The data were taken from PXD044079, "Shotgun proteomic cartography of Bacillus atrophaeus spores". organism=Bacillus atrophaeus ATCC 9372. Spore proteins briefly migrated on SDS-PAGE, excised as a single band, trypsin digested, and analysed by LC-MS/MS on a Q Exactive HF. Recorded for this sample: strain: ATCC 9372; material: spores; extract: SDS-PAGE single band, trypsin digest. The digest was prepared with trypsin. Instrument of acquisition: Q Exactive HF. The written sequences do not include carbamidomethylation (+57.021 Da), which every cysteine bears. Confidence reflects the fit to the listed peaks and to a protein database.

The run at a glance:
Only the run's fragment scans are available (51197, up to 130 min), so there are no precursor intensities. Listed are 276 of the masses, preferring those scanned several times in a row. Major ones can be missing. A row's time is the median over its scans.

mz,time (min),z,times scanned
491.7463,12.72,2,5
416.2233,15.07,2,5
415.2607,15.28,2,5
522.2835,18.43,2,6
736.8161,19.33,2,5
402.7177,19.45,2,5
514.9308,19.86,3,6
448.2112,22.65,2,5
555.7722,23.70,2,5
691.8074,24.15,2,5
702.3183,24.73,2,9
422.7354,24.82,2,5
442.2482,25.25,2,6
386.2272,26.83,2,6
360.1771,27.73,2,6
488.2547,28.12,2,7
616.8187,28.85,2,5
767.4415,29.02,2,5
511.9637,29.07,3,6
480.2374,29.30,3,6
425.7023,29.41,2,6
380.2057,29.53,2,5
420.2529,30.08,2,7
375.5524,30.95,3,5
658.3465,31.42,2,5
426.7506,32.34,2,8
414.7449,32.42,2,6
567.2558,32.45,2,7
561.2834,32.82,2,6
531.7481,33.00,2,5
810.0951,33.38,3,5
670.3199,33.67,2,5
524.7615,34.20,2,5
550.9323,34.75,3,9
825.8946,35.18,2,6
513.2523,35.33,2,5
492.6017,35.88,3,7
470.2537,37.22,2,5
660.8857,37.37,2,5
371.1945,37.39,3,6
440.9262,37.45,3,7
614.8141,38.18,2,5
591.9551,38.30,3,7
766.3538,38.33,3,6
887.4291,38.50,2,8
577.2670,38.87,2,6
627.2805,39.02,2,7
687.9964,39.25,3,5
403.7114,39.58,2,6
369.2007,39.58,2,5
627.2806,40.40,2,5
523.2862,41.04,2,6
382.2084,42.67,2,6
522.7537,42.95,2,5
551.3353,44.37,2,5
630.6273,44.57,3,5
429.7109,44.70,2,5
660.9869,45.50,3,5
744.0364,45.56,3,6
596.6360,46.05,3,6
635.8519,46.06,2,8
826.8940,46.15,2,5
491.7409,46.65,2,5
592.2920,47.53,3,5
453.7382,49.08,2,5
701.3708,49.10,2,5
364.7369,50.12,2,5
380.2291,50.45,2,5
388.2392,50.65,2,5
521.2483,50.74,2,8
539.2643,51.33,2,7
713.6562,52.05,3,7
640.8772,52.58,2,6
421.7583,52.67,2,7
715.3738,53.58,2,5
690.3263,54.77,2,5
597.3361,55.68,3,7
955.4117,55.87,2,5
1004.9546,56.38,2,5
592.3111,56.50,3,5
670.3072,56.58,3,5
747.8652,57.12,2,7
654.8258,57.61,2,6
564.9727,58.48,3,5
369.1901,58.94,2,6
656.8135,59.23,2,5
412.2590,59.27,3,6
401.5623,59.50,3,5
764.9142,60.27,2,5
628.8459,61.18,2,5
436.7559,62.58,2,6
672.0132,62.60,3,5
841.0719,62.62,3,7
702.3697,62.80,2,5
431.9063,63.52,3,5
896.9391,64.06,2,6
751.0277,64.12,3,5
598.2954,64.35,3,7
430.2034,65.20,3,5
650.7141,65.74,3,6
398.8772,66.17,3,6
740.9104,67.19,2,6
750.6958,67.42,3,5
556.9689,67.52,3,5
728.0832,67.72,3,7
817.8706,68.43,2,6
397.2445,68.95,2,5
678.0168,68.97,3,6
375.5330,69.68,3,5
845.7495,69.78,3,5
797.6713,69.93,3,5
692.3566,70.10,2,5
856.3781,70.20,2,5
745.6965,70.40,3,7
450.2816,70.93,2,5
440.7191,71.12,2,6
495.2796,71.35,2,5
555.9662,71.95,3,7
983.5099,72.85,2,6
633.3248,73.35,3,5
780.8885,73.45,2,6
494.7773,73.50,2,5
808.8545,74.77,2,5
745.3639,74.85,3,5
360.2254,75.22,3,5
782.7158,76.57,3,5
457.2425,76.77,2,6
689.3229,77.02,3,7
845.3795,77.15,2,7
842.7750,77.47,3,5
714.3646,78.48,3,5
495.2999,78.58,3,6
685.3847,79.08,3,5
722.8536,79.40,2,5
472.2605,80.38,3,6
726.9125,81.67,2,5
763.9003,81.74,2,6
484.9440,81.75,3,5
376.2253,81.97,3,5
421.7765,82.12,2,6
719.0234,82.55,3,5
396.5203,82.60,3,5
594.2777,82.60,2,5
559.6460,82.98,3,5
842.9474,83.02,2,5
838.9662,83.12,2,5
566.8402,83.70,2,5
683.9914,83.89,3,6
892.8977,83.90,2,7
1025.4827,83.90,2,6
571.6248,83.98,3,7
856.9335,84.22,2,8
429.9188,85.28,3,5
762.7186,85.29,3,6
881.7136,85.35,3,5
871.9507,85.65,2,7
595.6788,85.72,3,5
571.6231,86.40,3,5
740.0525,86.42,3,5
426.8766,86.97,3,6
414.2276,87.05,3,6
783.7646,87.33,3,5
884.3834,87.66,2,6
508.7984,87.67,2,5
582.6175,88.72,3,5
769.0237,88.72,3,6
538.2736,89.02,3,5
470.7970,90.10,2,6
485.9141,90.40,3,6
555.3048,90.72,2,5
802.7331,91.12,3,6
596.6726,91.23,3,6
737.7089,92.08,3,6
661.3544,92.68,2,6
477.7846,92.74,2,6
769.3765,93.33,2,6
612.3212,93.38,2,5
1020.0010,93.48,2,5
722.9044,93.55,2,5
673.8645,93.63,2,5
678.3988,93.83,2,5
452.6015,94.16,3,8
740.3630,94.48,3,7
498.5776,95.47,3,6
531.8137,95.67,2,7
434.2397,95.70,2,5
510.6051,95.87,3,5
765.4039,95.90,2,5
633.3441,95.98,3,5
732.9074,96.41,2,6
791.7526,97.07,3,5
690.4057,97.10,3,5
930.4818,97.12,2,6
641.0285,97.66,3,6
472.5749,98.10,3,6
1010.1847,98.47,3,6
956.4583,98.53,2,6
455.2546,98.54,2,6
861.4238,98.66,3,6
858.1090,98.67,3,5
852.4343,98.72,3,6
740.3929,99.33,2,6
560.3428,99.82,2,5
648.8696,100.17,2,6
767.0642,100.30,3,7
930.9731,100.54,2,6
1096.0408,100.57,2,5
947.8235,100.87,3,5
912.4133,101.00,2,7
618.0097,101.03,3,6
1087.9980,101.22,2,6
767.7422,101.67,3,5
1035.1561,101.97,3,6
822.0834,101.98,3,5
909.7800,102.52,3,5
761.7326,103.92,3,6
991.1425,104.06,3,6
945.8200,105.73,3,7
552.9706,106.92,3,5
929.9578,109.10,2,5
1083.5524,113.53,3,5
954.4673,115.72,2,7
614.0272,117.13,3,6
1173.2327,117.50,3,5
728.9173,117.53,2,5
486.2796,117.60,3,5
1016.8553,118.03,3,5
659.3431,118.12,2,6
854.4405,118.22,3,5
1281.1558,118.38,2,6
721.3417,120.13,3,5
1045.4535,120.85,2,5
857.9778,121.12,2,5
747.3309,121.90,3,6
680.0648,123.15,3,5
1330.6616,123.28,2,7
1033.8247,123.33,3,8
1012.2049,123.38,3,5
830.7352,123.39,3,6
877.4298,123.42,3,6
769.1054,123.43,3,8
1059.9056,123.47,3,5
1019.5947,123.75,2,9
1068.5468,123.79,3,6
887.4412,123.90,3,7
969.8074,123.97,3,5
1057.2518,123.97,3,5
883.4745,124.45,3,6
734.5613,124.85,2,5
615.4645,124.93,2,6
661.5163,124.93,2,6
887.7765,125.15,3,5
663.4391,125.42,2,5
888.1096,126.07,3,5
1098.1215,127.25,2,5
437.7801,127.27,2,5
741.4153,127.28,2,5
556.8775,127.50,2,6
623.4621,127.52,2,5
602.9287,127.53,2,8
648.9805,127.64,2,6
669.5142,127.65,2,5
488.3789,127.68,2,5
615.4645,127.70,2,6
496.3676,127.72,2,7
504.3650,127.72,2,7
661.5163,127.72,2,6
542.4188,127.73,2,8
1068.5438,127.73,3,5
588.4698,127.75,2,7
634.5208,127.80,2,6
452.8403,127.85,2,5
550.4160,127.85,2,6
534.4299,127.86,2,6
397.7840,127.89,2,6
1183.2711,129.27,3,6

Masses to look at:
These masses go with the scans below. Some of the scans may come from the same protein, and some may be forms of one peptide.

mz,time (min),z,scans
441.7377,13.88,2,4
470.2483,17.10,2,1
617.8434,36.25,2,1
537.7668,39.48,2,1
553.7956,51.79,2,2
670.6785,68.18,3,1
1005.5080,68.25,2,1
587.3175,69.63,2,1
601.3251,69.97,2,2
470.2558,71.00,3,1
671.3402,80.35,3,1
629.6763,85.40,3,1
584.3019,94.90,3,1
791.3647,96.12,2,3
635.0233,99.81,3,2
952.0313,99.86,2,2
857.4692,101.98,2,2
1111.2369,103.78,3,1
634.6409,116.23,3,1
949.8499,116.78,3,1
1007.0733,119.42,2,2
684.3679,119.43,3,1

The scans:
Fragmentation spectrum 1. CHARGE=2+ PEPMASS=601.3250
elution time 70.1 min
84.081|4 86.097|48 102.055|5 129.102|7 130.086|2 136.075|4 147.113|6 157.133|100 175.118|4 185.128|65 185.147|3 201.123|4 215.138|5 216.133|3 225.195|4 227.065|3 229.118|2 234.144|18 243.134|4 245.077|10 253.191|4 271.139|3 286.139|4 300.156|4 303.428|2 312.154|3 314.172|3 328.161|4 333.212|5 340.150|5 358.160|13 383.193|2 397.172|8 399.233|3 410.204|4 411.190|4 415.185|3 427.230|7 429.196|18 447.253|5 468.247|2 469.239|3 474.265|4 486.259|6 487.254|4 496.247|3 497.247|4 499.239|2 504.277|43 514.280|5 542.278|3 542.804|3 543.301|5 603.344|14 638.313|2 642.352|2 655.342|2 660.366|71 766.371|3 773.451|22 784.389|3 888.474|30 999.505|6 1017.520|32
Suggested sequence: ALEDLGVGNVSK (99%)
From: Aconitate hydratase (BATR1942_07030, A0ABM5LX00)
Ions assigned: y1 +K = 147.113; y2 +S = 234.144; y3 +V = 333.212; y4 +N = 447.253; y5 +G = 504.277; y6 +V = 603.344; y7 +G = 660.366; y8 +L = 773.451; y9 +D = 888.474; y10 +E = 1017.520; b2 +AL = 185.128; b3 +E = 314.172; b4 +D = 429.196; b5 +L = 542.278; y1-H2O = 129.102; y1-NH3 = 130.086; y2-H2O = 216.133; y5-NH3 = 487.254; y7-H2O = 642.352; y10-H2O = 999.505; b4-H2O = 411.190; a2 = 157.133; int(DL-CO) = 201.123; int(LE-CO) = 215.138; int(ED-H2O) = 227.065; int(DL) = 229.118; int(LE) = 243.134; int(ED) = 245.077; int(VGN) = 271.139; int(DLG) = 286.139; int(GVGN) = 328.161; int(LED-H2O) = 340.150; int(LED) = 358.160; imm(K-NH3) = 84.081; imm(L/I) = 86.097; imm(E) = 102.055

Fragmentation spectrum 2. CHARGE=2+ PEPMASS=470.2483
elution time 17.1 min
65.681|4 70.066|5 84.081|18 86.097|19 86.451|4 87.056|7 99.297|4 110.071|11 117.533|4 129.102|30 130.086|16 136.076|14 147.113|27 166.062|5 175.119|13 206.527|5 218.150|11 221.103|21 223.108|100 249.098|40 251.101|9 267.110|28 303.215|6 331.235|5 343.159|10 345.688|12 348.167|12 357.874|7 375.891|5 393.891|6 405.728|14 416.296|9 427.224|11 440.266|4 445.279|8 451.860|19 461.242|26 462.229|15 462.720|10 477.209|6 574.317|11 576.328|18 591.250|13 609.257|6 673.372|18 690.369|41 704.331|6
Suggested sequence: EHVENLAK (99%)
From: Aconitate hydratase (BATR1942_07030, A0ABM5LX00)
Ions assigned: y1 +K = 147.113; y2 +A = 218.150; y3 +L = 331.235; y4 +N = 445.279; y5 +E = 574.317; y7(2+) +HV = 405.728; b2 +EH = 267.110; b5 +VEN = 609.257; y1-H2O = 129.102; y1-NH3 = 130.086; b2-H2O = 249.098; b3-H2O = 348.167; b4-H2O = 477.209; b5-H2O = 591.250; b6-H2O = 704.331; precursor-H2O(2+) = 461.242; int(VEN) = 343.159; imm(K-NH3) = 84.081; imm(L/I) = 86.097; imm(N) = 87.056; imm(H) = 110.071

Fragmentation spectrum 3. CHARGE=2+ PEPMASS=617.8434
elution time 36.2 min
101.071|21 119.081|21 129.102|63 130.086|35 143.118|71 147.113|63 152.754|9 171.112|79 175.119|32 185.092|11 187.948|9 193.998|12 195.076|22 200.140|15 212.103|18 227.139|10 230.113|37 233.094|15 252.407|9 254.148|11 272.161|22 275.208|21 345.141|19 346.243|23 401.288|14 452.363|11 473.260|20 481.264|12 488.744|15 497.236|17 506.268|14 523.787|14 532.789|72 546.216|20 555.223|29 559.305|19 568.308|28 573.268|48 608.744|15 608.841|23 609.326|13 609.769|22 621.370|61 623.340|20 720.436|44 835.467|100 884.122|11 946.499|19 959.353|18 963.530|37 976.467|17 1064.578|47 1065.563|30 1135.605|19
Suggested sequence: VATQDVFQAKK (99%)
From: Aconitate hydratase (BATR1942_07030, A0ABM5LX00)
Ions assigned: y1 +K = 147.113; y2 +K = 275.208; y3 +A = 346.243; y5 +FQ = 621.370; y6 +V = 720.436; y7 +D = 835.467; y8 +Q = 963.530; y9 +T = 1064.578; y9(2+) = 532.789; y10 +A = 1135.605; y10(2+) = 568.308; b2 +VA = 171.112; b3 +T = 272.161; y1-H2O = 129.102; y1-NH3 = 130.086; y8-NH3 = 946.499; y8-H2O(2+) = 473.260; y9-H2O(2+) = 523.787; y10-H2O(2+) = 559.305; b3-H2O = 254.148; b5-H2O = 497.236; a2 = 143.118; precursor-H2O(2+) = 608.841; precursor-NH3(2+) = 609.326; int(AK) = 200.140; int(TQ-H2O) = 212.103; int(TQ) = 230.113; int(TQD) = 345.141; imm(Q) = 101.071

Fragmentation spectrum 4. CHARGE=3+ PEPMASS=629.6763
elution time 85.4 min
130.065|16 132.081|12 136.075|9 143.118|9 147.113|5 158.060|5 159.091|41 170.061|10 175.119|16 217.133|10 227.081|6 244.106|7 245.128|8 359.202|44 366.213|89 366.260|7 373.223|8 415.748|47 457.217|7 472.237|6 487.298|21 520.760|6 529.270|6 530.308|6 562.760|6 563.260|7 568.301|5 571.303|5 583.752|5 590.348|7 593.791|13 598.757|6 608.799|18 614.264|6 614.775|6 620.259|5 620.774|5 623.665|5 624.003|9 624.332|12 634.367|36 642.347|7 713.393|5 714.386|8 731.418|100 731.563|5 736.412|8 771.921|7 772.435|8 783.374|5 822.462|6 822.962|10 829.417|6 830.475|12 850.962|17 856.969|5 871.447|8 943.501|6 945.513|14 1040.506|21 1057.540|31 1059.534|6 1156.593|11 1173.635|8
Suggested sequence: WGTAGLKDIDVPFKPSR (99%)
From: Aconitate hydratase (BATR1942_07030, A0ABM5LX00)
Ions assigned: y1 +R = 175.119; y3 +PS = 359.202; y4 +K = 487.298; y5 +F = 634.367; y6 +P = 731.418; y6(2+) = 366.213; y7 +V = 830.475; y7(2+) = 415.748; y8 +D = 945.513; y10 +DI = 1173.635; y13(2+) +GLK = 736.412; y14(2+) +A = 771.921; y15(2+) +T = 822.462; y16(2+) +G = 850.962; b2 +WG = 244.106; b7 = 714.386; b8 +D = 829.417; b10 +ID = 1057.540; b10(2+) = 529.270; b11 +V = 1156.593; b16(2+) = 856.969; y2-NH3 = 245.128; y11-H2O(2+) = 642.347; b10-NH3 = 1040.506; b10-NH3(2+) = 520.760; precursor-H2O(3+) = 623.665; precursor-NH3(3+) = 624.003; int(PFK) = 373.223; int(KDID) = 472.237; imm(W) = 159.091; precursor-NH3(3+) 13C = 624.332; y15(2+) 13C = 822.962

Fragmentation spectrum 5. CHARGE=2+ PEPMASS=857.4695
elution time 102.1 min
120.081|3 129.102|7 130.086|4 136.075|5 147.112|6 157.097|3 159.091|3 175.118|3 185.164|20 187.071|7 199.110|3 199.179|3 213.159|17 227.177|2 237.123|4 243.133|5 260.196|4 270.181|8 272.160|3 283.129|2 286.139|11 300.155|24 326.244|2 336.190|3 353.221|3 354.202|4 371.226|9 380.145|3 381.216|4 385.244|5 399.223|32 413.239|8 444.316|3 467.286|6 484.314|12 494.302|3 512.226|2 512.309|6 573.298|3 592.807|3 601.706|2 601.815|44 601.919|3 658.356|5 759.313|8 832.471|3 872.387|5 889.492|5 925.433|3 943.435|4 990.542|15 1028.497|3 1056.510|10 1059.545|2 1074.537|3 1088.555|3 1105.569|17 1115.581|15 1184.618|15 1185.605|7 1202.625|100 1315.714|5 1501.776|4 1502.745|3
Suggested sequence: LVGELPN[Deamidated]GTTATDLALK (98%)
From: Aconitate hydratase (BATR1942_07030, A0ABM5LX00)
Ions assigned: y1 +K = 147.112; y2 +L = 260.196; y4 +LA = 444.316; y8 = 832.471; y10 +GT = 990.542; y11 +N[Deamidated] = 1105.569; y12 +P = 1202.625; y12(2+) = 601.815; y13 +L = 1315.714; y13(2+) = 658.356; y15 +GE = 1501.776; b2 +LV = 213.159; b3 +G = 270.181; b4 +E = 399.223; b5 +L = 512.309; y1-H2O = 129.102; y1-NH3 = 130.086; y11-NH3 = 1088.555; y12-H2O = 1184.618; y12-NH3 = 1185.605; y12-H2O(2+) = 592.807; b4-H2O = 381.216; b5-H2O = 494.302; a2 = 185.164; a4 = 371.226; a5 = 484.314; int(VG) = 157.097; int(GE) = 187.071; int(EL) = 243.133; int(VGE) = 286.139; int(GEL) = 300.155; int(DLAL) = 413.239

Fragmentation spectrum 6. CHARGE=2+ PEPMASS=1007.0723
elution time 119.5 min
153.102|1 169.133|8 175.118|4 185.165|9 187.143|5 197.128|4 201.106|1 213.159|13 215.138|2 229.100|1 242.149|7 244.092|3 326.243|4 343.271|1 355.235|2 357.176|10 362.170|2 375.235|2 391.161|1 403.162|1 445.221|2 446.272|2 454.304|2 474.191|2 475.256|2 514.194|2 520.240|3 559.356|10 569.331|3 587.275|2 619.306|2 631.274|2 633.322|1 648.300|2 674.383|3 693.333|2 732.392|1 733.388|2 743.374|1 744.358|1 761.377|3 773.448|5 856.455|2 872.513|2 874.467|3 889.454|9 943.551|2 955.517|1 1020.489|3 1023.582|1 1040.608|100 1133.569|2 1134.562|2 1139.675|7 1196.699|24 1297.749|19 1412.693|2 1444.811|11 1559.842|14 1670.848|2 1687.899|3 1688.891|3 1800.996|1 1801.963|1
Suggested sequence: VILQDFTGVPAVVDLASLR (99%)
From: Aconitate hydratase (BATR1942_07030, A0ABM5LX00)
Ions assigned: y1 +R = 175.118; y3 +SL = 375.235; y4 +A = 446.272; y5 +L = 559.356; y6 +D = 674.383; y7 +V = 773.448; y8 +V = 872.513; y9 +A = 943.551; y10 +P = 1040.608; y11 +V = 1139.675; y12 +G = 1196.699; y13 +T = 1297.749; y14 +F = 1444.811; y15 +D = 1559.842; y16 +Q = 1687.899; y17 +L = 1800.996; b2 +VI = 213.159; b3 +L = 326.243; b4 +Q = 454.304; b5 +D = 569.331; b8 +FTG = 874.467; y10-NH3 = 1023.582; b8-H2O = 856.455; b9-H2O = 955.517; a2 = 185.165; int(VP-CO) = 169.133; int(VP) = 197.128; int(LQ) = 242.149; int(QD) = 244.092; int(ILQ) = 355.235; int(LQD) = 357.176; int(QDF) = 391.161; y16 13C = 1688.891

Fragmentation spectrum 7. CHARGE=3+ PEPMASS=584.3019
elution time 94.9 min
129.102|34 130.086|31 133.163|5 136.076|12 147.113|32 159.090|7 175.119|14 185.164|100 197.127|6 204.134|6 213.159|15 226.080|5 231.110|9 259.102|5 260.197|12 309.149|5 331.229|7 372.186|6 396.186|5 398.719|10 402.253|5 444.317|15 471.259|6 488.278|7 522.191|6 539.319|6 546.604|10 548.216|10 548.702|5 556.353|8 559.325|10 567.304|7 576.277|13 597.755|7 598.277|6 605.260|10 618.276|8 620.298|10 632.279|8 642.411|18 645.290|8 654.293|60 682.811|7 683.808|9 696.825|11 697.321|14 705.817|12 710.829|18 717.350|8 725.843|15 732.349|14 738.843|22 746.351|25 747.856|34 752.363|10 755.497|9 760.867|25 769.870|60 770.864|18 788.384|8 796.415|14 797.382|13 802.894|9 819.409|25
Suggested sequence: LVGELPNGTTATDLALK with a calcium ion in place of two protons (+37.947 Da); the site is not settled (40%) / something unlisted (60%)
From: Aconitate hydratase (BATR1942_07030, A0ABM5LX00), if the peptide is right
Ions assigned: y1 +K = 147.113; y2 +L = 260.197; y3 +A = 331.229; y4 +L = 444.317; y12(2+) = 620.298; y15(2+) +GEL = 769.870; y16(2+) +V = 819.409; y16(3+) = 546.604; b2 +LV = 213.159; y1-H2O = 129.102; y1-NH3 = 130.086; y14-H2O(2+) = 732.349; y15-H2O(2+) = 760.867; a2 = 185.164

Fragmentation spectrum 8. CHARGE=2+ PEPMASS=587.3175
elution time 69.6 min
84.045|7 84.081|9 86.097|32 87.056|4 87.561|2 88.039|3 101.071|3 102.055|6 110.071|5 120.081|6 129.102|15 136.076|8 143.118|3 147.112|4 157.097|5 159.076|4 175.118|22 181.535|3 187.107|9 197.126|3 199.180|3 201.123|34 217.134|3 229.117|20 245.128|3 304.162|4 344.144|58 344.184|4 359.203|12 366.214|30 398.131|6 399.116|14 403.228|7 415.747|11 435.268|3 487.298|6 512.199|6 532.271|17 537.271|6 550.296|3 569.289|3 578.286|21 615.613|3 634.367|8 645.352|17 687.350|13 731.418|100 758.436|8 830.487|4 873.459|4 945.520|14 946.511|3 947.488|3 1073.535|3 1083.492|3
Relative to scan 4, this peptide measures about 713.39 Da lighter. Shared peaks include scan 4's y3, y4, y5, y6, y6(2+), y7, y7(2+) and y8. Moved by the same mass: scan 4's b10 to 344.144 (b3 here).
Suggested sequence: DIDVPFKPSR (99%)
From: Aconitate hydratase (BATR1942_07030, A0ABM5LX00)
Ions assigned: y1 +R = 175.118; y3 +PS = 359.203; y4 +K = 487.298; y5 +F = 634.367; y6 +P = 731.418; y6(2+) = 366.214; y7 +V = 830.487; y7(2+) = 415.747; y8 +D = 945.520; b2 +DI = 229.117; b3 +D = 344.144; a1 = 88.039; a2 = 201.123; int(VP) = 197.126; int(PF-CO) = 217.134; int(PF) = 245.128; imm(K-NH3) = 84.081; imm(L/I) = 86.097; imm(F) = 120.081
Probable second peptide in the scan: QGDDLLEVER (2+), giving y2 = 304.162; y3 = 403.228; y4 = 532.271; y5 = 645.352; y6 = 758.436

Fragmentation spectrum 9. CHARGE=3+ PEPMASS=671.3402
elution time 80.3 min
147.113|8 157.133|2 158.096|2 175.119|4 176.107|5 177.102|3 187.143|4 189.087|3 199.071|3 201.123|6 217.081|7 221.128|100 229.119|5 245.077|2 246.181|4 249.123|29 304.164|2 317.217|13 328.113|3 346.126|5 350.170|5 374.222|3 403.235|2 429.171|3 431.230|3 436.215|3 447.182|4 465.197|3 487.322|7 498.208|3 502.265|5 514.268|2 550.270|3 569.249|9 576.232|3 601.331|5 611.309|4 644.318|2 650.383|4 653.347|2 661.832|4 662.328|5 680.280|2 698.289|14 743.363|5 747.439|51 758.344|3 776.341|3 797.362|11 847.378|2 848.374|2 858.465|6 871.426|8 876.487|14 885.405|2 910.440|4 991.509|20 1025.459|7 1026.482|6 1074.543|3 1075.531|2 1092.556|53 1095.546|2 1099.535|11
Suggested sequence: LTGRDAEQIDIVEAYCR picked at isotope +3 (90%)
From: Aconitate hydratase (BATR1942_07030, A0ABM5LX00)
Ions assigned: y1 +R = 175.119; y3 +YC = 498.208; y4 +A = 569.249; y5 +E = 698.289; y6 +V = 797.362; y7 +I = 910.440; y8 +D = 1025.459; b7 = 743.363; b8 +Q = 871.426; b8(2+) = 436.215; b10 +ID = 1099.535; b10(2+) = 550.270; y5-H2O = 680.280; a2 = 187.143

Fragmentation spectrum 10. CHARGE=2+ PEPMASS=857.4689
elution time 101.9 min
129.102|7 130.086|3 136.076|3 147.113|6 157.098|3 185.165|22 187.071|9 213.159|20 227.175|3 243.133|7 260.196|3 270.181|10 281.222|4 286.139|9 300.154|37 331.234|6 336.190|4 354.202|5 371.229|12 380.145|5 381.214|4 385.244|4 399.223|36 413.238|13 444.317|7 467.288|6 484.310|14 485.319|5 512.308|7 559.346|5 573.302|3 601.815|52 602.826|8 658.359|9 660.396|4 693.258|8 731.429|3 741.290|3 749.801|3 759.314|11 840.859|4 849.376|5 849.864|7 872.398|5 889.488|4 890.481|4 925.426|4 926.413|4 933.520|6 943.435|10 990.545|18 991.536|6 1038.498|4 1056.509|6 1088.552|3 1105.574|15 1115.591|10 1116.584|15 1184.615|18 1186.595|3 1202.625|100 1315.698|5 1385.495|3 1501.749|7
Same precursor as scan 5 and at about the same time. The peaks in common include that scan's y2, y4, y10, y11, y12, y12(2+), y13 and y13(2+).
Suggested sequence: LVGELPN[Deamidated]GTTATDLALK (99%)
From: Aconitate hydratase (BATR1942_07030, A0ABM5LX00)
Ions assigned: y1 +K = 147.113; y2 +L = 260.196; y3 +A = 331.234; y4 +L = 444.317; y5 +D = 559.346; y6 +T = 660.396; y7 +A = 731.429; y9 +TT = 933.520; y10 +G = 990.545; y11 +N[Deamidated] = 1105.574; y12 +P = 1202.625; y12(2+) = 601.815; y13 +L = 1315.698; y13(2+) = 658.359; b2 +LV = 213.159; b3 +G = 270.181; b4 +E = 399.223; b5 +L = 512.308; y1-H2O = 129.102; y1-NH3 = 130.086; y11-NH3 = 1088.552; y12-H2O = 1184.615; b4-H2O = 381.214; a2 = 185.165; a4 = 371.229; a5 = 484.310; int(VG) = 157.098; int(GE) = 187.071; int(EL) = 243.133; int(VGE) = 286.139; int(GEL) = 300.154; int(DLAL) = 413.238

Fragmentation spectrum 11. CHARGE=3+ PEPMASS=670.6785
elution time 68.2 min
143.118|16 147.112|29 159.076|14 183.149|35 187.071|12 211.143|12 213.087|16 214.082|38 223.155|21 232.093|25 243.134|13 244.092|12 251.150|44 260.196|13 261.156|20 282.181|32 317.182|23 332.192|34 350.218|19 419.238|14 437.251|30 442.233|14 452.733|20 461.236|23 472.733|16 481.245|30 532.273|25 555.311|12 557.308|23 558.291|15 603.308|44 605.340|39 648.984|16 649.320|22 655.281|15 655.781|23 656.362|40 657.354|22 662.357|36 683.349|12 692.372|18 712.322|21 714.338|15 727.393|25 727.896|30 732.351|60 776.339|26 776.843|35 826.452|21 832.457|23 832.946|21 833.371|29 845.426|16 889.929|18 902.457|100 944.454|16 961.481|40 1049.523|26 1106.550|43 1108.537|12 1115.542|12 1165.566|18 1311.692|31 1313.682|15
Suggested sequence: HLVSPAGNQGFGLEAAEANK (90%)
From: Aconitate hydratase (BATR1942_07030, A0ABM5LX00)
Ions assigned: y1 +K = 147.112; y2 +N = 261.156; y3 +A = 332.192; y4 +E = 461.236; y5 +A = 532.273; y6 +A = 603.308; y7 +E = 732.351; y9 +GL = 902.457; y10 +F = 1049.523; y11 +G = 1106.550; b2 +HL = 251.150; b3 +V = 350.218; b4 +S = 437.251; b6 +PA = 605.340; b7 +G = 662.357; b9(2+) +NQ = 452.733; b10 +G = 961.481; b10(2+) = 481.245; b12 +FG = 1165.566; y7-H2O = 714.338; b4-H2O = 419.238; b10-NH3 = 944.454; b10-NH3(2+) = 472.733; a2 = 223.155; int(LE) = 243.134

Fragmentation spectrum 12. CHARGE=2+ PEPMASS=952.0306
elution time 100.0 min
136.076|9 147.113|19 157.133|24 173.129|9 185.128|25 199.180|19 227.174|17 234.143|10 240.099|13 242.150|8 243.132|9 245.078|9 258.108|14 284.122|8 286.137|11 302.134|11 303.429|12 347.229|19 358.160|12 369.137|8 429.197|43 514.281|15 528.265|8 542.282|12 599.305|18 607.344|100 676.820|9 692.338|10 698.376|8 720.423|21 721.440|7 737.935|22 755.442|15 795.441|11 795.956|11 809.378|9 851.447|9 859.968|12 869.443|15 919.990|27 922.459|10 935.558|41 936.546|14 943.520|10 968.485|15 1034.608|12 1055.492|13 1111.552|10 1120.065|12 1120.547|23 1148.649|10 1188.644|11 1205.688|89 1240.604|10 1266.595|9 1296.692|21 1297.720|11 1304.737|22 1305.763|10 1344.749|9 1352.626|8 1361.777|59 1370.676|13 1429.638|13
Compared with scan 1, the neutral mass is about 701.41 Da heavier. The peaks in common include that scan's b2, b4, b5 and y1. Shifted by that mass: scan 1's y2 to 935.558 (y8 here), y5 to 1205.688 (y11 here), y7 to 1361.777 (y13 here).
Suggested sequence: ALEDLGVGNVSKLPYSIK (99%)
From: Aconitate hydratase (BATR1942_07030, A0ABM5LX00)
Ions assigned: y1 +K = 147.113; y3 +SI = 347.229; y5 +PY = 607.344; y6 +L = 720.423; y8 +SK = 935.558; y11 +GNV = 1205.688; y13 +GV = 1361.777; y14(2+) +L = 737.935; y15(2+) +D = 795.441; y16(2+) +E = 859.968; b2 +AL = 185.128; b4 +ED = 429.197; b5 +L = 542.282; b6 +G = 599.305; b7 +V = 698.376; b9 +GN = 869.443; y13-NH3 = 1344.749; y16-NH3(2+) = 851.447; a2 = 157.133; precursor-NH3(2+) = 943.520; int(LE) = 243.132; int(ED) = 245.078; int(DLG) = 286.137; int(LED) = 358.160; imm(Y) = 136.076

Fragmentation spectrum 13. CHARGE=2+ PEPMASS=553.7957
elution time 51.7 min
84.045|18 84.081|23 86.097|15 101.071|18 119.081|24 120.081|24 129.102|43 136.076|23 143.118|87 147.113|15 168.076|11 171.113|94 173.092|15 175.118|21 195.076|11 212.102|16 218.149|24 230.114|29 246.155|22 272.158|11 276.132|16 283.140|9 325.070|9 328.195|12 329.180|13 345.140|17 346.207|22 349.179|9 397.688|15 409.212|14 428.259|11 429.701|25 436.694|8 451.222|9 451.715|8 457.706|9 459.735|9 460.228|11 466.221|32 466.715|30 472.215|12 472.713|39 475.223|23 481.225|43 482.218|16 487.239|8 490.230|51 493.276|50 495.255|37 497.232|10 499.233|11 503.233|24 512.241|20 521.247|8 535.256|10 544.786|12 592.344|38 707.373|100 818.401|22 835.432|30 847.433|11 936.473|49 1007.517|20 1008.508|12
Against scan 3, the neutral mass is about 128.10 Da lighter. Recurring here: scan 3's b2, b3 and y1. Shifted by that mass: that scan's y3 to 218.149 (y2 here), y5 to 493.276 (y4 here), y6 to 592.344 (y5 here), y7 to 707.373 (y6 here), y8 to 835.432 (y7 here).
Suggested sequence: VATQDVFQAK (99%)
From: Aconitate hydratase (BATR1942_07030, A0ABM5LX00)
Ions assigned: y1 +K = 147.113; y2 +A = 218.149; y3 +Q = 346.207; y4 +F = 493.276; y5 +V = 592.344; y6 +D = 707.373; y7 +Q = 835.432; y8 +T = 936.473; y9 +A = 1007.517; b2 +VA = 171.113; b3 +T = 272.158; y1-H2O = 129.102; y3-H2O = 328.195; y3-NH3 = 329.180; y7-NH3 = 818.401; y7-H2O(2+) = 409.212; y8-H2O(2+) = 459.735; y8-NH3(2+) = 460.228; y9-H2O(2+) = 495.255; b5-H2O = 497.232; a2 = 143.118; precursor-H2O(2+) = 544.786; int(AT) = 173.092; int(TQ-H2O) = 212.102; int(TQ) = 230.114; int(FQ) = 276.132; int(TQD) = 345.140; int(QDVF) = 490.230; imm(Q-NH3) = 84.045; imm(K-NH3) = 84.081; imm(Q) = 101.071; imm(F) = 120.081

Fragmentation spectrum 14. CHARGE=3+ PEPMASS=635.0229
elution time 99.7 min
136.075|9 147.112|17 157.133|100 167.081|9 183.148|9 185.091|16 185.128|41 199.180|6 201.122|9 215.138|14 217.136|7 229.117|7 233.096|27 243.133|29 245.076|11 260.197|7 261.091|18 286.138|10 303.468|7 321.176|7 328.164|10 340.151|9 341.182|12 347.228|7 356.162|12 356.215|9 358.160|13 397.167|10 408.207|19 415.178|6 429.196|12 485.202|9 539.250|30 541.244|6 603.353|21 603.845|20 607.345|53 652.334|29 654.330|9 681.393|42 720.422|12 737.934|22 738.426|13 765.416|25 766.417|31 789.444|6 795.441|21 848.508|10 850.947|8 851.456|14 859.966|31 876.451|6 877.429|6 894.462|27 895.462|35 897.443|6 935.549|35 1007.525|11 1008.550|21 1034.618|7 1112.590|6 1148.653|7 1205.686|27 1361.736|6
The same neutral mass as scan 12, in a different charge state and at about the same time. The peaks in common include scan 12's y3, y5, y6, y8, y11, y14(2+), y15(2+) and y16(2+).
Suggested sequence: ALEDLGVGNVSKLPYSIK (99%)
From: Aconitate hydratase (BATR1942_07030, A0ABM5LX00)
Ions assigned: y1 +K = 147.112; y2 +I = 260.197; y3 +S = 347.228; y5 +PY = 607.345; y6 +L = 720.422; y7 +K = 848.508; y8 +S = 935.549; y9 +V = 1034.618; y10 +N = 1148.653; y11 +G = 1205.686; y11(2+) = 603.353; y13(2+) +GV = 681.393; y14(2+) +L = 737.934; y15(2+) +D = 795.441; y16(2+) +E = 859.966; b2 +AL = 185.128; b4 +ED = 429.196; y16-NH3(2+) = 851.456; a2 = 157.133; int(SI) = 201.122; int(LE-CO) = 215.138; int(DL) = 229.117; int(LE) = 243.133; int(ED) = 245.076; int(DLG) = 286.138; int(LED-H2O) = 340.151; int(LED) = 358.160; int(EDLG) = 415.178; imm(Y) = 136.075

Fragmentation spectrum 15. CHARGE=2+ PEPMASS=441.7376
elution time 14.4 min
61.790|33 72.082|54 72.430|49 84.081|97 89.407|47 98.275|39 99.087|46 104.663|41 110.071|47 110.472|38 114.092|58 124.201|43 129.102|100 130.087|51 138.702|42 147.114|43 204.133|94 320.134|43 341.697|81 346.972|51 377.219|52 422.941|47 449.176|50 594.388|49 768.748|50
Suggested sequence: KTFSTNGK (90%)
From: Aconitate hydratase (BATR1942_07030, A0ABM5LX00)
Ions assigned: y1 +K = 147.114; y2 +G = 204.133; b3 +KTF = 377.219; y1-H2O = 129.102; y1-NH3 = 130.087; imm(K-NH3) = 84.081

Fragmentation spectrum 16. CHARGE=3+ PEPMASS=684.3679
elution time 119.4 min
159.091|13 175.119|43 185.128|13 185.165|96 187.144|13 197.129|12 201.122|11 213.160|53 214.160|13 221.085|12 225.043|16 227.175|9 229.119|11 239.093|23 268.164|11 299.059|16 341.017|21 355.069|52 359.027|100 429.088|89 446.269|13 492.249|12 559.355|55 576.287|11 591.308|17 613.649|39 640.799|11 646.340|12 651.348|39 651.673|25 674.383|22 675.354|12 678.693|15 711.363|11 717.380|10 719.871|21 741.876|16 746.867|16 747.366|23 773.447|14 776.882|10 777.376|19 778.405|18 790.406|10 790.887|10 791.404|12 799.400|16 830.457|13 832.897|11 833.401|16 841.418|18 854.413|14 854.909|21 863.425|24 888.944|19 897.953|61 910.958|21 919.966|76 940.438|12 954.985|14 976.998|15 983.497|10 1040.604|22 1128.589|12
Relative to scan 6, the neutral mass is about 37.95 Da heavier. Shared peaks include that scan's b2, y1, y4, y5, y6, y7 and y10.
Suggested sequence: VILQDFTGVPAVVDLASLR plus a calcium ion in place of two protons (+37.947 Da), site not determined (90%)
From: Aconitate hydratase (BATR1942_07030, A0ABM5LX00)
Ions assigned: y1 +R = 175.119; y4 +ASL = 446.269; y5 +L = 559.355; y6 +D = 674.383; y7 +V = 773.447; y10 +PAV = 1040.604; y15(2+) = 799.400; y16(2+) +Q = 863.425; y17(2+) +L = 919.966; y17(3+) = 613.649; b2 +VI = 213.160; y15-NH3(2+) = 790.887; y16-H2O(2+) = 854.413; y16-NH3(2+) = 854.909; y17-H2O(2+) = 910.958; a2 = 185.165; precursor-NH3(3+) = 678.693; int(VPA) = 268.164; b2 13C = 214.160

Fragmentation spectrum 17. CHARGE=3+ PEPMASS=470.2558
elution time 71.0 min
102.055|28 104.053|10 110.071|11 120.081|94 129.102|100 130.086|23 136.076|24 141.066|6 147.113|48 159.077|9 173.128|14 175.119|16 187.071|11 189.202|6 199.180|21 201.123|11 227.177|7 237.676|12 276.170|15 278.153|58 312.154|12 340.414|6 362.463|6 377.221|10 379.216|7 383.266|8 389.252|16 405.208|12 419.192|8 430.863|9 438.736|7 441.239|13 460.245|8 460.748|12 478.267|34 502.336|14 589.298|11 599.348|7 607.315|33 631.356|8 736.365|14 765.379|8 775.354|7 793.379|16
Suggested sequence: FKLLNGEETVMK (99%)
From: Aconitate hydratase (BATR1942_07030, A0ABM5LX00)
Ions assigned: y1 +K = 147.113; y2 +M = 278.153; y3 +V = 377.221; y4 +T = 478.267; y5 +E = 607.315; y6 +E = 736.365; y7 +G = 793.379; y11(2+) = 631.356; b2 +FK = 276.170; b3 +L = 389.252; b4 +L = 502.336; y1-H2O = 129.102; y1-NH3 = 130.086; y5-H2O = 589.298; y7-H2O = 775.354; b5-NH3 = 599.348; int(GE-CO) = 159.077; int(TV-CO) = 173.128; int(GE) = 187.071; int(LL-CO) = 199.180; int(TV) = 201.123; int(LL) = 227.177; imm(E) = 102.055; imm(M) = 104.053; imm(F) = 120.081

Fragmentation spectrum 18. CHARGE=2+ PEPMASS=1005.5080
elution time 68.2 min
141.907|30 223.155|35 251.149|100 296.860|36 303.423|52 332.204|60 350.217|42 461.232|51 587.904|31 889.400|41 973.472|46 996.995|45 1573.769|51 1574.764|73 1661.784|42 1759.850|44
Same neutral mass as scan 11, at another charge and at about the same time. Shared peaks include that scan's b2, b3 and y4.
Suggested sequence: HLVSPAGNQGFGLEAAEANK (60%) / something unlisted (40%)
From: Aconitate hydratase (BATR1942_07030, A0ABM5LX00), if the peptide is right
Ions assigned: y4 = 461.232; y18 = 1759.850; b2 +HL = 251.149; b3 +V = 350.217; b3-H2O = 332.204; b17-NH3 = 1661.784; a2 = 223.155; precursor-NH3(2+) = 996.995

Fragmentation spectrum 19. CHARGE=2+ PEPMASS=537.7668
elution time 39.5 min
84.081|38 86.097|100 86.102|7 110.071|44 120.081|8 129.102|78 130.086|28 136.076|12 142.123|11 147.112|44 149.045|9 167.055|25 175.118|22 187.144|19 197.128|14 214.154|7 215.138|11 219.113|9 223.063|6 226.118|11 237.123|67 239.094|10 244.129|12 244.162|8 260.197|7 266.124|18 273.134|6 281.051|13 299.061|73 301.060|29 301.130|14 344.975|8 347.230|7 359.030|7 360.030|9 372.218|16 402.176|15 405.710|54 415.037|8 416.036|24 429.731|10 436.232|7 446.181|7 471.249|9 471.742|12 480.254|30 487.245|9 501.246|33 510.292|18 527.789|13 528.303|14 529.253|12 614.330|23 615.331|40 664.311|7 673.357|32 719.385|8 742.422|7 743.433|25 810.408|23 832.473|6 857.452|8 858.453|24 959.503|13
Suggested sequence: TYHYYSLK (99%)
From: Aconitate hydratase (BATR1942_07030, A0ABM5LX00)
Ions assigned: y1 +K = 147.112; y2 +L = 260.197; y3 +S = 347.230; y4 +Y = 510.292; y5 +Y = 673.357; y6 +H = 810.408; y6(2+) = 405.710; y7(2+) +Y = 487.245; b3 +TYH = 402.176; y1-H2O = 129.102; y1-NH3 = 130.086; a2 = 237.123; precursor-NH3(2+) = 529.253; imm(K-NH3) = 84.081; imm(L/I) = 86.097; imm(H) = 110.071; imm(Y) = 136.076
Probable second peptide in the scan: LTDKIYYR (2+), giving y1 = 175.118; b2 = 215.138; y3 = 501.246; y4 = 614.330; y5 = 742.422; y6 = 857.452

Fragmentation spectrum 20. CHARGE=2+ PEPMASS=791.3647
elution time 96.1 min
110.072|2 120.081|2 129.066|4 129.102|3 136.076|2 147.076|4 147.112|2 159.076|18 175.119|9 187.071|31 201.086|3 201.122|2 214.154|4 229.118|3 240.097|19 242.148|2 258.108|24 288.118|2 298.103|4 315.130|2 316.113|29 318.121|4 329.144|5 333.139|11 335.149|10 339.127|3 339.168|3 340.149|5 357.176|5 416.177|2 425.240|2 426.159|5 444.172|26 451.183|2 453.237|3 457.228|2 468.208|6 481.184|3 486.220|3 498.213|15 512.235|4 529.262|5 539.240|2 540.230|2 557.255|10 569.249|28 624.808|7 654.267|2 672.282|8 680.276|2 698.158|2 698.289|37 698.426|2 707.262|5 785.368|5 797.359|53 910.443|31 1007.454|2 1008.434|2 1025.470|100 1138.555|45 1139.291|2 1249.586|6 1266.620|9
Suggested sequence: DAEQIDIVEAYCR (99%)
From: Aconitate hydratase (BATR1942_07030, A0ABM5LX00)
Ions assigned: y1 +R = 175.119; y2 +C = 335.149; y3 +Y = 498.213; y4 +A = 569.249; y5 +E = 698.289; y6 +V = 797.359; y7 +I = 910.443; y8 +D = 1025.470; y9 +I = 1138.555; y10 +Q = 1266.620; b2 +DA = 187.071; b3 +E = 316.113; b4 +Q = 444.172; b5 +I = 557.255; b6 +D = 672.282; b7 +I = 785.368; y2-NH3 = 318.121; y3-NH3 = 481.184; y5-H2O = 680.276; y8-H2O = 1007.454; y10-NH3 = 1249.586; y10-H2O(2+) = 624.808; b3-H2O = 298.103; b4-H2O = 426.159; b5-H2O = 539.240; b5-NH3 = 540.230; b6-H2O = 654.267; a2 = 159.076; a3 = 288.118; a4 = 416.177; a5 = 529.262; int(AE) = 201.086; int(ID-CO) = 201.122; int(QI-CO) = 214.154; int(ID) = 229.118; int(EQ-H2O) = 240.097; int(QI) = 242.148; int(EQ) = 258.108; int(AEQ) = 329.144; int(QID) = 357.176; int(DIVE) = 457.228; int(EQID) = 486.220; imm(Y) = 136.076

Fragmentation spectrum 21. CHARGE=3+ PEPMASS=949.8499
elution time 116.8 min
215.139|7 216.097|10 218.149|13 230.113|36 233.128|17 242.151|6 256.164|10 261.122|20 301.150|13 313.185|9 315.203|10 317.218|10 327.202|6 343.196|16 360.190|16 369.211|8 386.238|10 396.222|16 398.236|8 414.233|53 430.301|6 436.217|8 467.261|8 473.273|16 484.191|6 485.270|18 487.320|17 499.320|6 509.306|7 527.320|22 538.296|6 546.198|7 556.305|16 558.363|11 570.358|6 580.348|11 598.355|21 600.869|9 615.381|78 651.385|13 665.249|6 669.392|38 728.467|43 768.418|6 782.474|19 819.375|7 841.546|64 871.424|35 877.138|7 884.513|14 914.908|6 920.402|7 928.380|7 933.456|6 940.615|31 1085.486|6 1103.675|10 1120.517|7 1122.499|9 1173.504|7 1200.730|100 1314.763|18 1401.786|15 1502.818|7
Suggested sequence: TGAIAIAAITSCTNTSNPYVLIGAGLVAK (99%)
From: Aconitate hydratase (BATR1942_07030, A0ABM5LX00)
Ions assigned: y2 +AK = 218.149; y3 +V = 317.218; y4 +L = 430.301; y5 +G = 487.320; y6 +A = 558.363; y7 +G = 615.381; y8 +I = 728.467; y9 +L = 841.546; y10 +V = 940.615; y11 +Y = 1103.675; y12 +P = 1200.730; y12(2+) = 600.869; y13 +N = 1314.763; b3 +TGA = 230.113; b4 +I = 343.196; b5 +A = 414.233; b6 +I = 527.320; b7 +A = 598.355; b8 +A = 669.392; b9 +I = 782.474; b5-H2O = 396.222; b6-H2O = 509.306; b7-H2O = 580.348; b8-H2O = 651.385; a4 = 315.203; a5 = 386.238; a6 = 499.320; a7 = 570.358; int(IT) = 215.139; int(TN) = 216.097; int(PY-CO) = 233.128; int(GAI) = 242.151; int(AIA) = 256.164; int(PY) = 261.122; int(GAIA) = 313.185; int(AIAA) = 327.202; int(PYV) = 360.190; int(PYVL) = 473.273

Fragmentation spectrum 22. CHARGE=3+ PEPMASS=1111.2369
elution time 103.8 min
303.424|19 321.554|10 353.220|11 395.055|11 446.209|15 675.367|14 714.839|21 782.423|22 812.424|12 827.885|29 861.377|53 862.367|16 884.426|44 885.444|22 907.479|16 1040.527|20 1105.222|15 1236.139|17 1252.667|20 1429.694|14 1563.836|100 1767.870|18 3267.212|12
Suggested sequence: KAMDSVGGDPDKINPEIPVDLVIDHSVQVDK picked at isotope +1 (90%)
From: Aconitate hydratase (BATR1942_07030, A0ABM5LX00)
Ions assigned: y6 = 675.367; y7 +H = 812.424; y9 +ID = 1040.527; y11 +LV = 1252.667; y14 +PVD = 1563.836; y14(2+) = 782.423; b4 = 446.209; b9 = 861.377; b14(2+) = 714.839; b16(2+) +PE = 827.885; b17 +I = 1767.870; b17(2+) = 884.426; precursor-NH3(3+) = 1105.222

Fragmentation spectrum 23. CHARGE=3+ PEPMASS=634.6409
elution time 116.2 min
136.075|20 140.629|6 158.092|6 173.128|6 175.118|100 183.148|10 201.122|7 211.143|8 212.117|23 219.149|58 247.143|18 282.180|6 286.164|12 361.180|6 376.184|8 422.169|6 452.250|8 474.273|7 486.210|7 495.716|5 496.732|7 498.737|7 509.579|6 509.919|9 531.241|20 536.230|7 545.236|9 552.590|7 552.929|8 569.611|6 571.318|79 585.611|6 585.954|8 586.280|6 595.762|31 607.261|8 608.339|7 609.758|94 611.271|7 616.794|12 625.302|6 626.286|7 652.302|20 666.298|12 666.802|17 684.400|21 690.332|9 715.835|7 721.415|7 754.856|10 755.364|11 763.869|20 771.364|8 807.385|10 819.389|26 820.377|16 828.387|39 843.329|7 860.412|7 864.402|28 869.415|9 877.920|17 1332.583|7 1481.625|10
Suggested sequence: FVEFFGPGVAELPLADR + a calcium ion in place of two protons (+37.947 Da) (site open) (90%)
From: Aconitate hydratase (BATR1942_07030, A0ABM5LX00)
Ions assigned: y1 +R = 175.118; y3 +AD = 361.180; y5 +PL = 571.318; y5(2+) = 286.164; y6 +L = 684.400; y12(2+) = 616.794; y13(2+) +F = 690.332; y14(2+) +F = 763.869; y14(3+) = 509.579; y15(2+) +E = 828.387; y15(3+) = 552.590; y16(2+) +V = 877.920; b2 +FV = 247.143; b3 +E = 376.184; y1-NH3 = 158.092; y10-NH3(2+) = 531.241; y14-H2O(2+) = 754.856; y15-H2O(2+) = 819.389; y16-NH3(2+) = 869.415; b5-H2O = 652.302; a2 = 219.149; int(LP-CO) = 183.148; int(LP) = 211.143; int(PLA) = 282.180; y14(3+) 13C = 509.919; y15(3+) 13C = 552.929; y14-H2O(2+) 13C = 755.364

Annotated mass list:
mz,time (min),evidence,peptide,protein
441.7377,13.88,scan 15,KTFSTNGK,Aconitate hydratase (A0ABM5LX00)
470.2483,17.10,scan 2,EHVENLAK,Aconitate hydratase (A0ABM5LX00)
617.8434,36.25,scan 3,VATQDVFQAKK,Aconitate hydratase (A0ABM5LX00)
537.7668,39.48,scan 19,TYHYYSLK,Aconitate hydratase (A0ABM5LX00)
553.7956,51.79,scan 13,VATQDVFQAK,Aconitate hydratase (A0ABM5LX00)
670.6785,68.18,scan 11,HLVSPAGNQGFGLEAAEANK,Aconitate hydratase (A0ABM5LX00)
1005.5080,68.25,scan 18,HLVSPAGNQGFGLEAAEANK (uncertain),"Aconitate hydratase (A0ABM5LX00), if the peptide is right"
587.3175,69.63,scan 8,DIDVPFKPSR,Aconitate hydratase (A0ABM5LX00)
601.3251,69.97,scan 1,ALEDLGVGNVSK,Aconitate hydratase (A0ABM5LX00)
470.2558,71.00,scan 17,FKLLNGEETVMK,Aconitate hydratase (A0ABM5LX00)
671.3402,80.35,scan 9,LTGRDAEQIDIVEAYCR picked at isotope +3,Aconitate hydratase (A0ABM5LX00)
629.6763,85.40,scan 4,WGTAGLKDIDVPFKPSR,Aconitate hydratase (A0ABM5LX00)
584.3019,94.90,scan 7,LVGELPNGTTATDLALK with a calcium ion in place of two protons (+37.947 Da) (unlocalised) (only a guess),"Aconitate hydratase (A0ABM5LX00), if the peptide is right"
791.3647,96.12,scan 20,DAEQIDIVEAYCR,Aconitate hydratase (A0ABM5LX00)
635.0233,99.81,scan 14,ALEDLGVGNVSKLPYSIK,Aconitate hydratase (A0ABM5LX00)
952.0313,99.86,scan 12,ALEDLGVGNVSKLPYSIK,Aconitate hydratase (A0ABM5LX00)
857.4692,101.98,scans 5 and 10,LVGELPN[Deamidated]GTTATDLALK,Aconitate hydratase (A0ABM5LX00)
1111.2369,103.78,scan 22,KAMDSVGGDPDKINPEIPVDLVIDHSVQVDK picked at isotope +1,Aconitate hydratase (A0ABM5LX00)
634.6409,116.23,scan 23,FVEFFGPGVAELPLADR with a calcium ion in place of two protons (+37.947 Da) (unlocalised),Aconitate hydratase (A0ABM5LX00)
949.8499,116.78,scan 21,TGAIAIAAITSCTNTSNPYVLIGAGLVAK,Aconitate hydratase (A0ABM5LX00)
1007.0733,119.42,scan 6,VILQDFTGVPAVVDLASLR,Aconitate hydratase (A0ABM5LX00)
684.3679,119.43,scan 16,"VILQDFTGVPAVVDLASLR plus a calcium ion in place of two protons (+37.947 Da), site not determined",Aconitate hydratase (A0ABM5LX00)

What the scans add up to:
- Scans 1, 2, 3, 4, 5, 6, 8, 9, 10, 11, 12, 13, 14, 15, 16, 17, 19, 20, 21, 22 and 23: 18 peptides of Aconitate hydratase (BATR1942_07030, A0ABM5LX00). These scans cover residues 6-49, 67-141, 260-276, 290-306, 335-351, 403-422 and 426-466 of its 907 residues. Scans 7 and 18 may belong here too.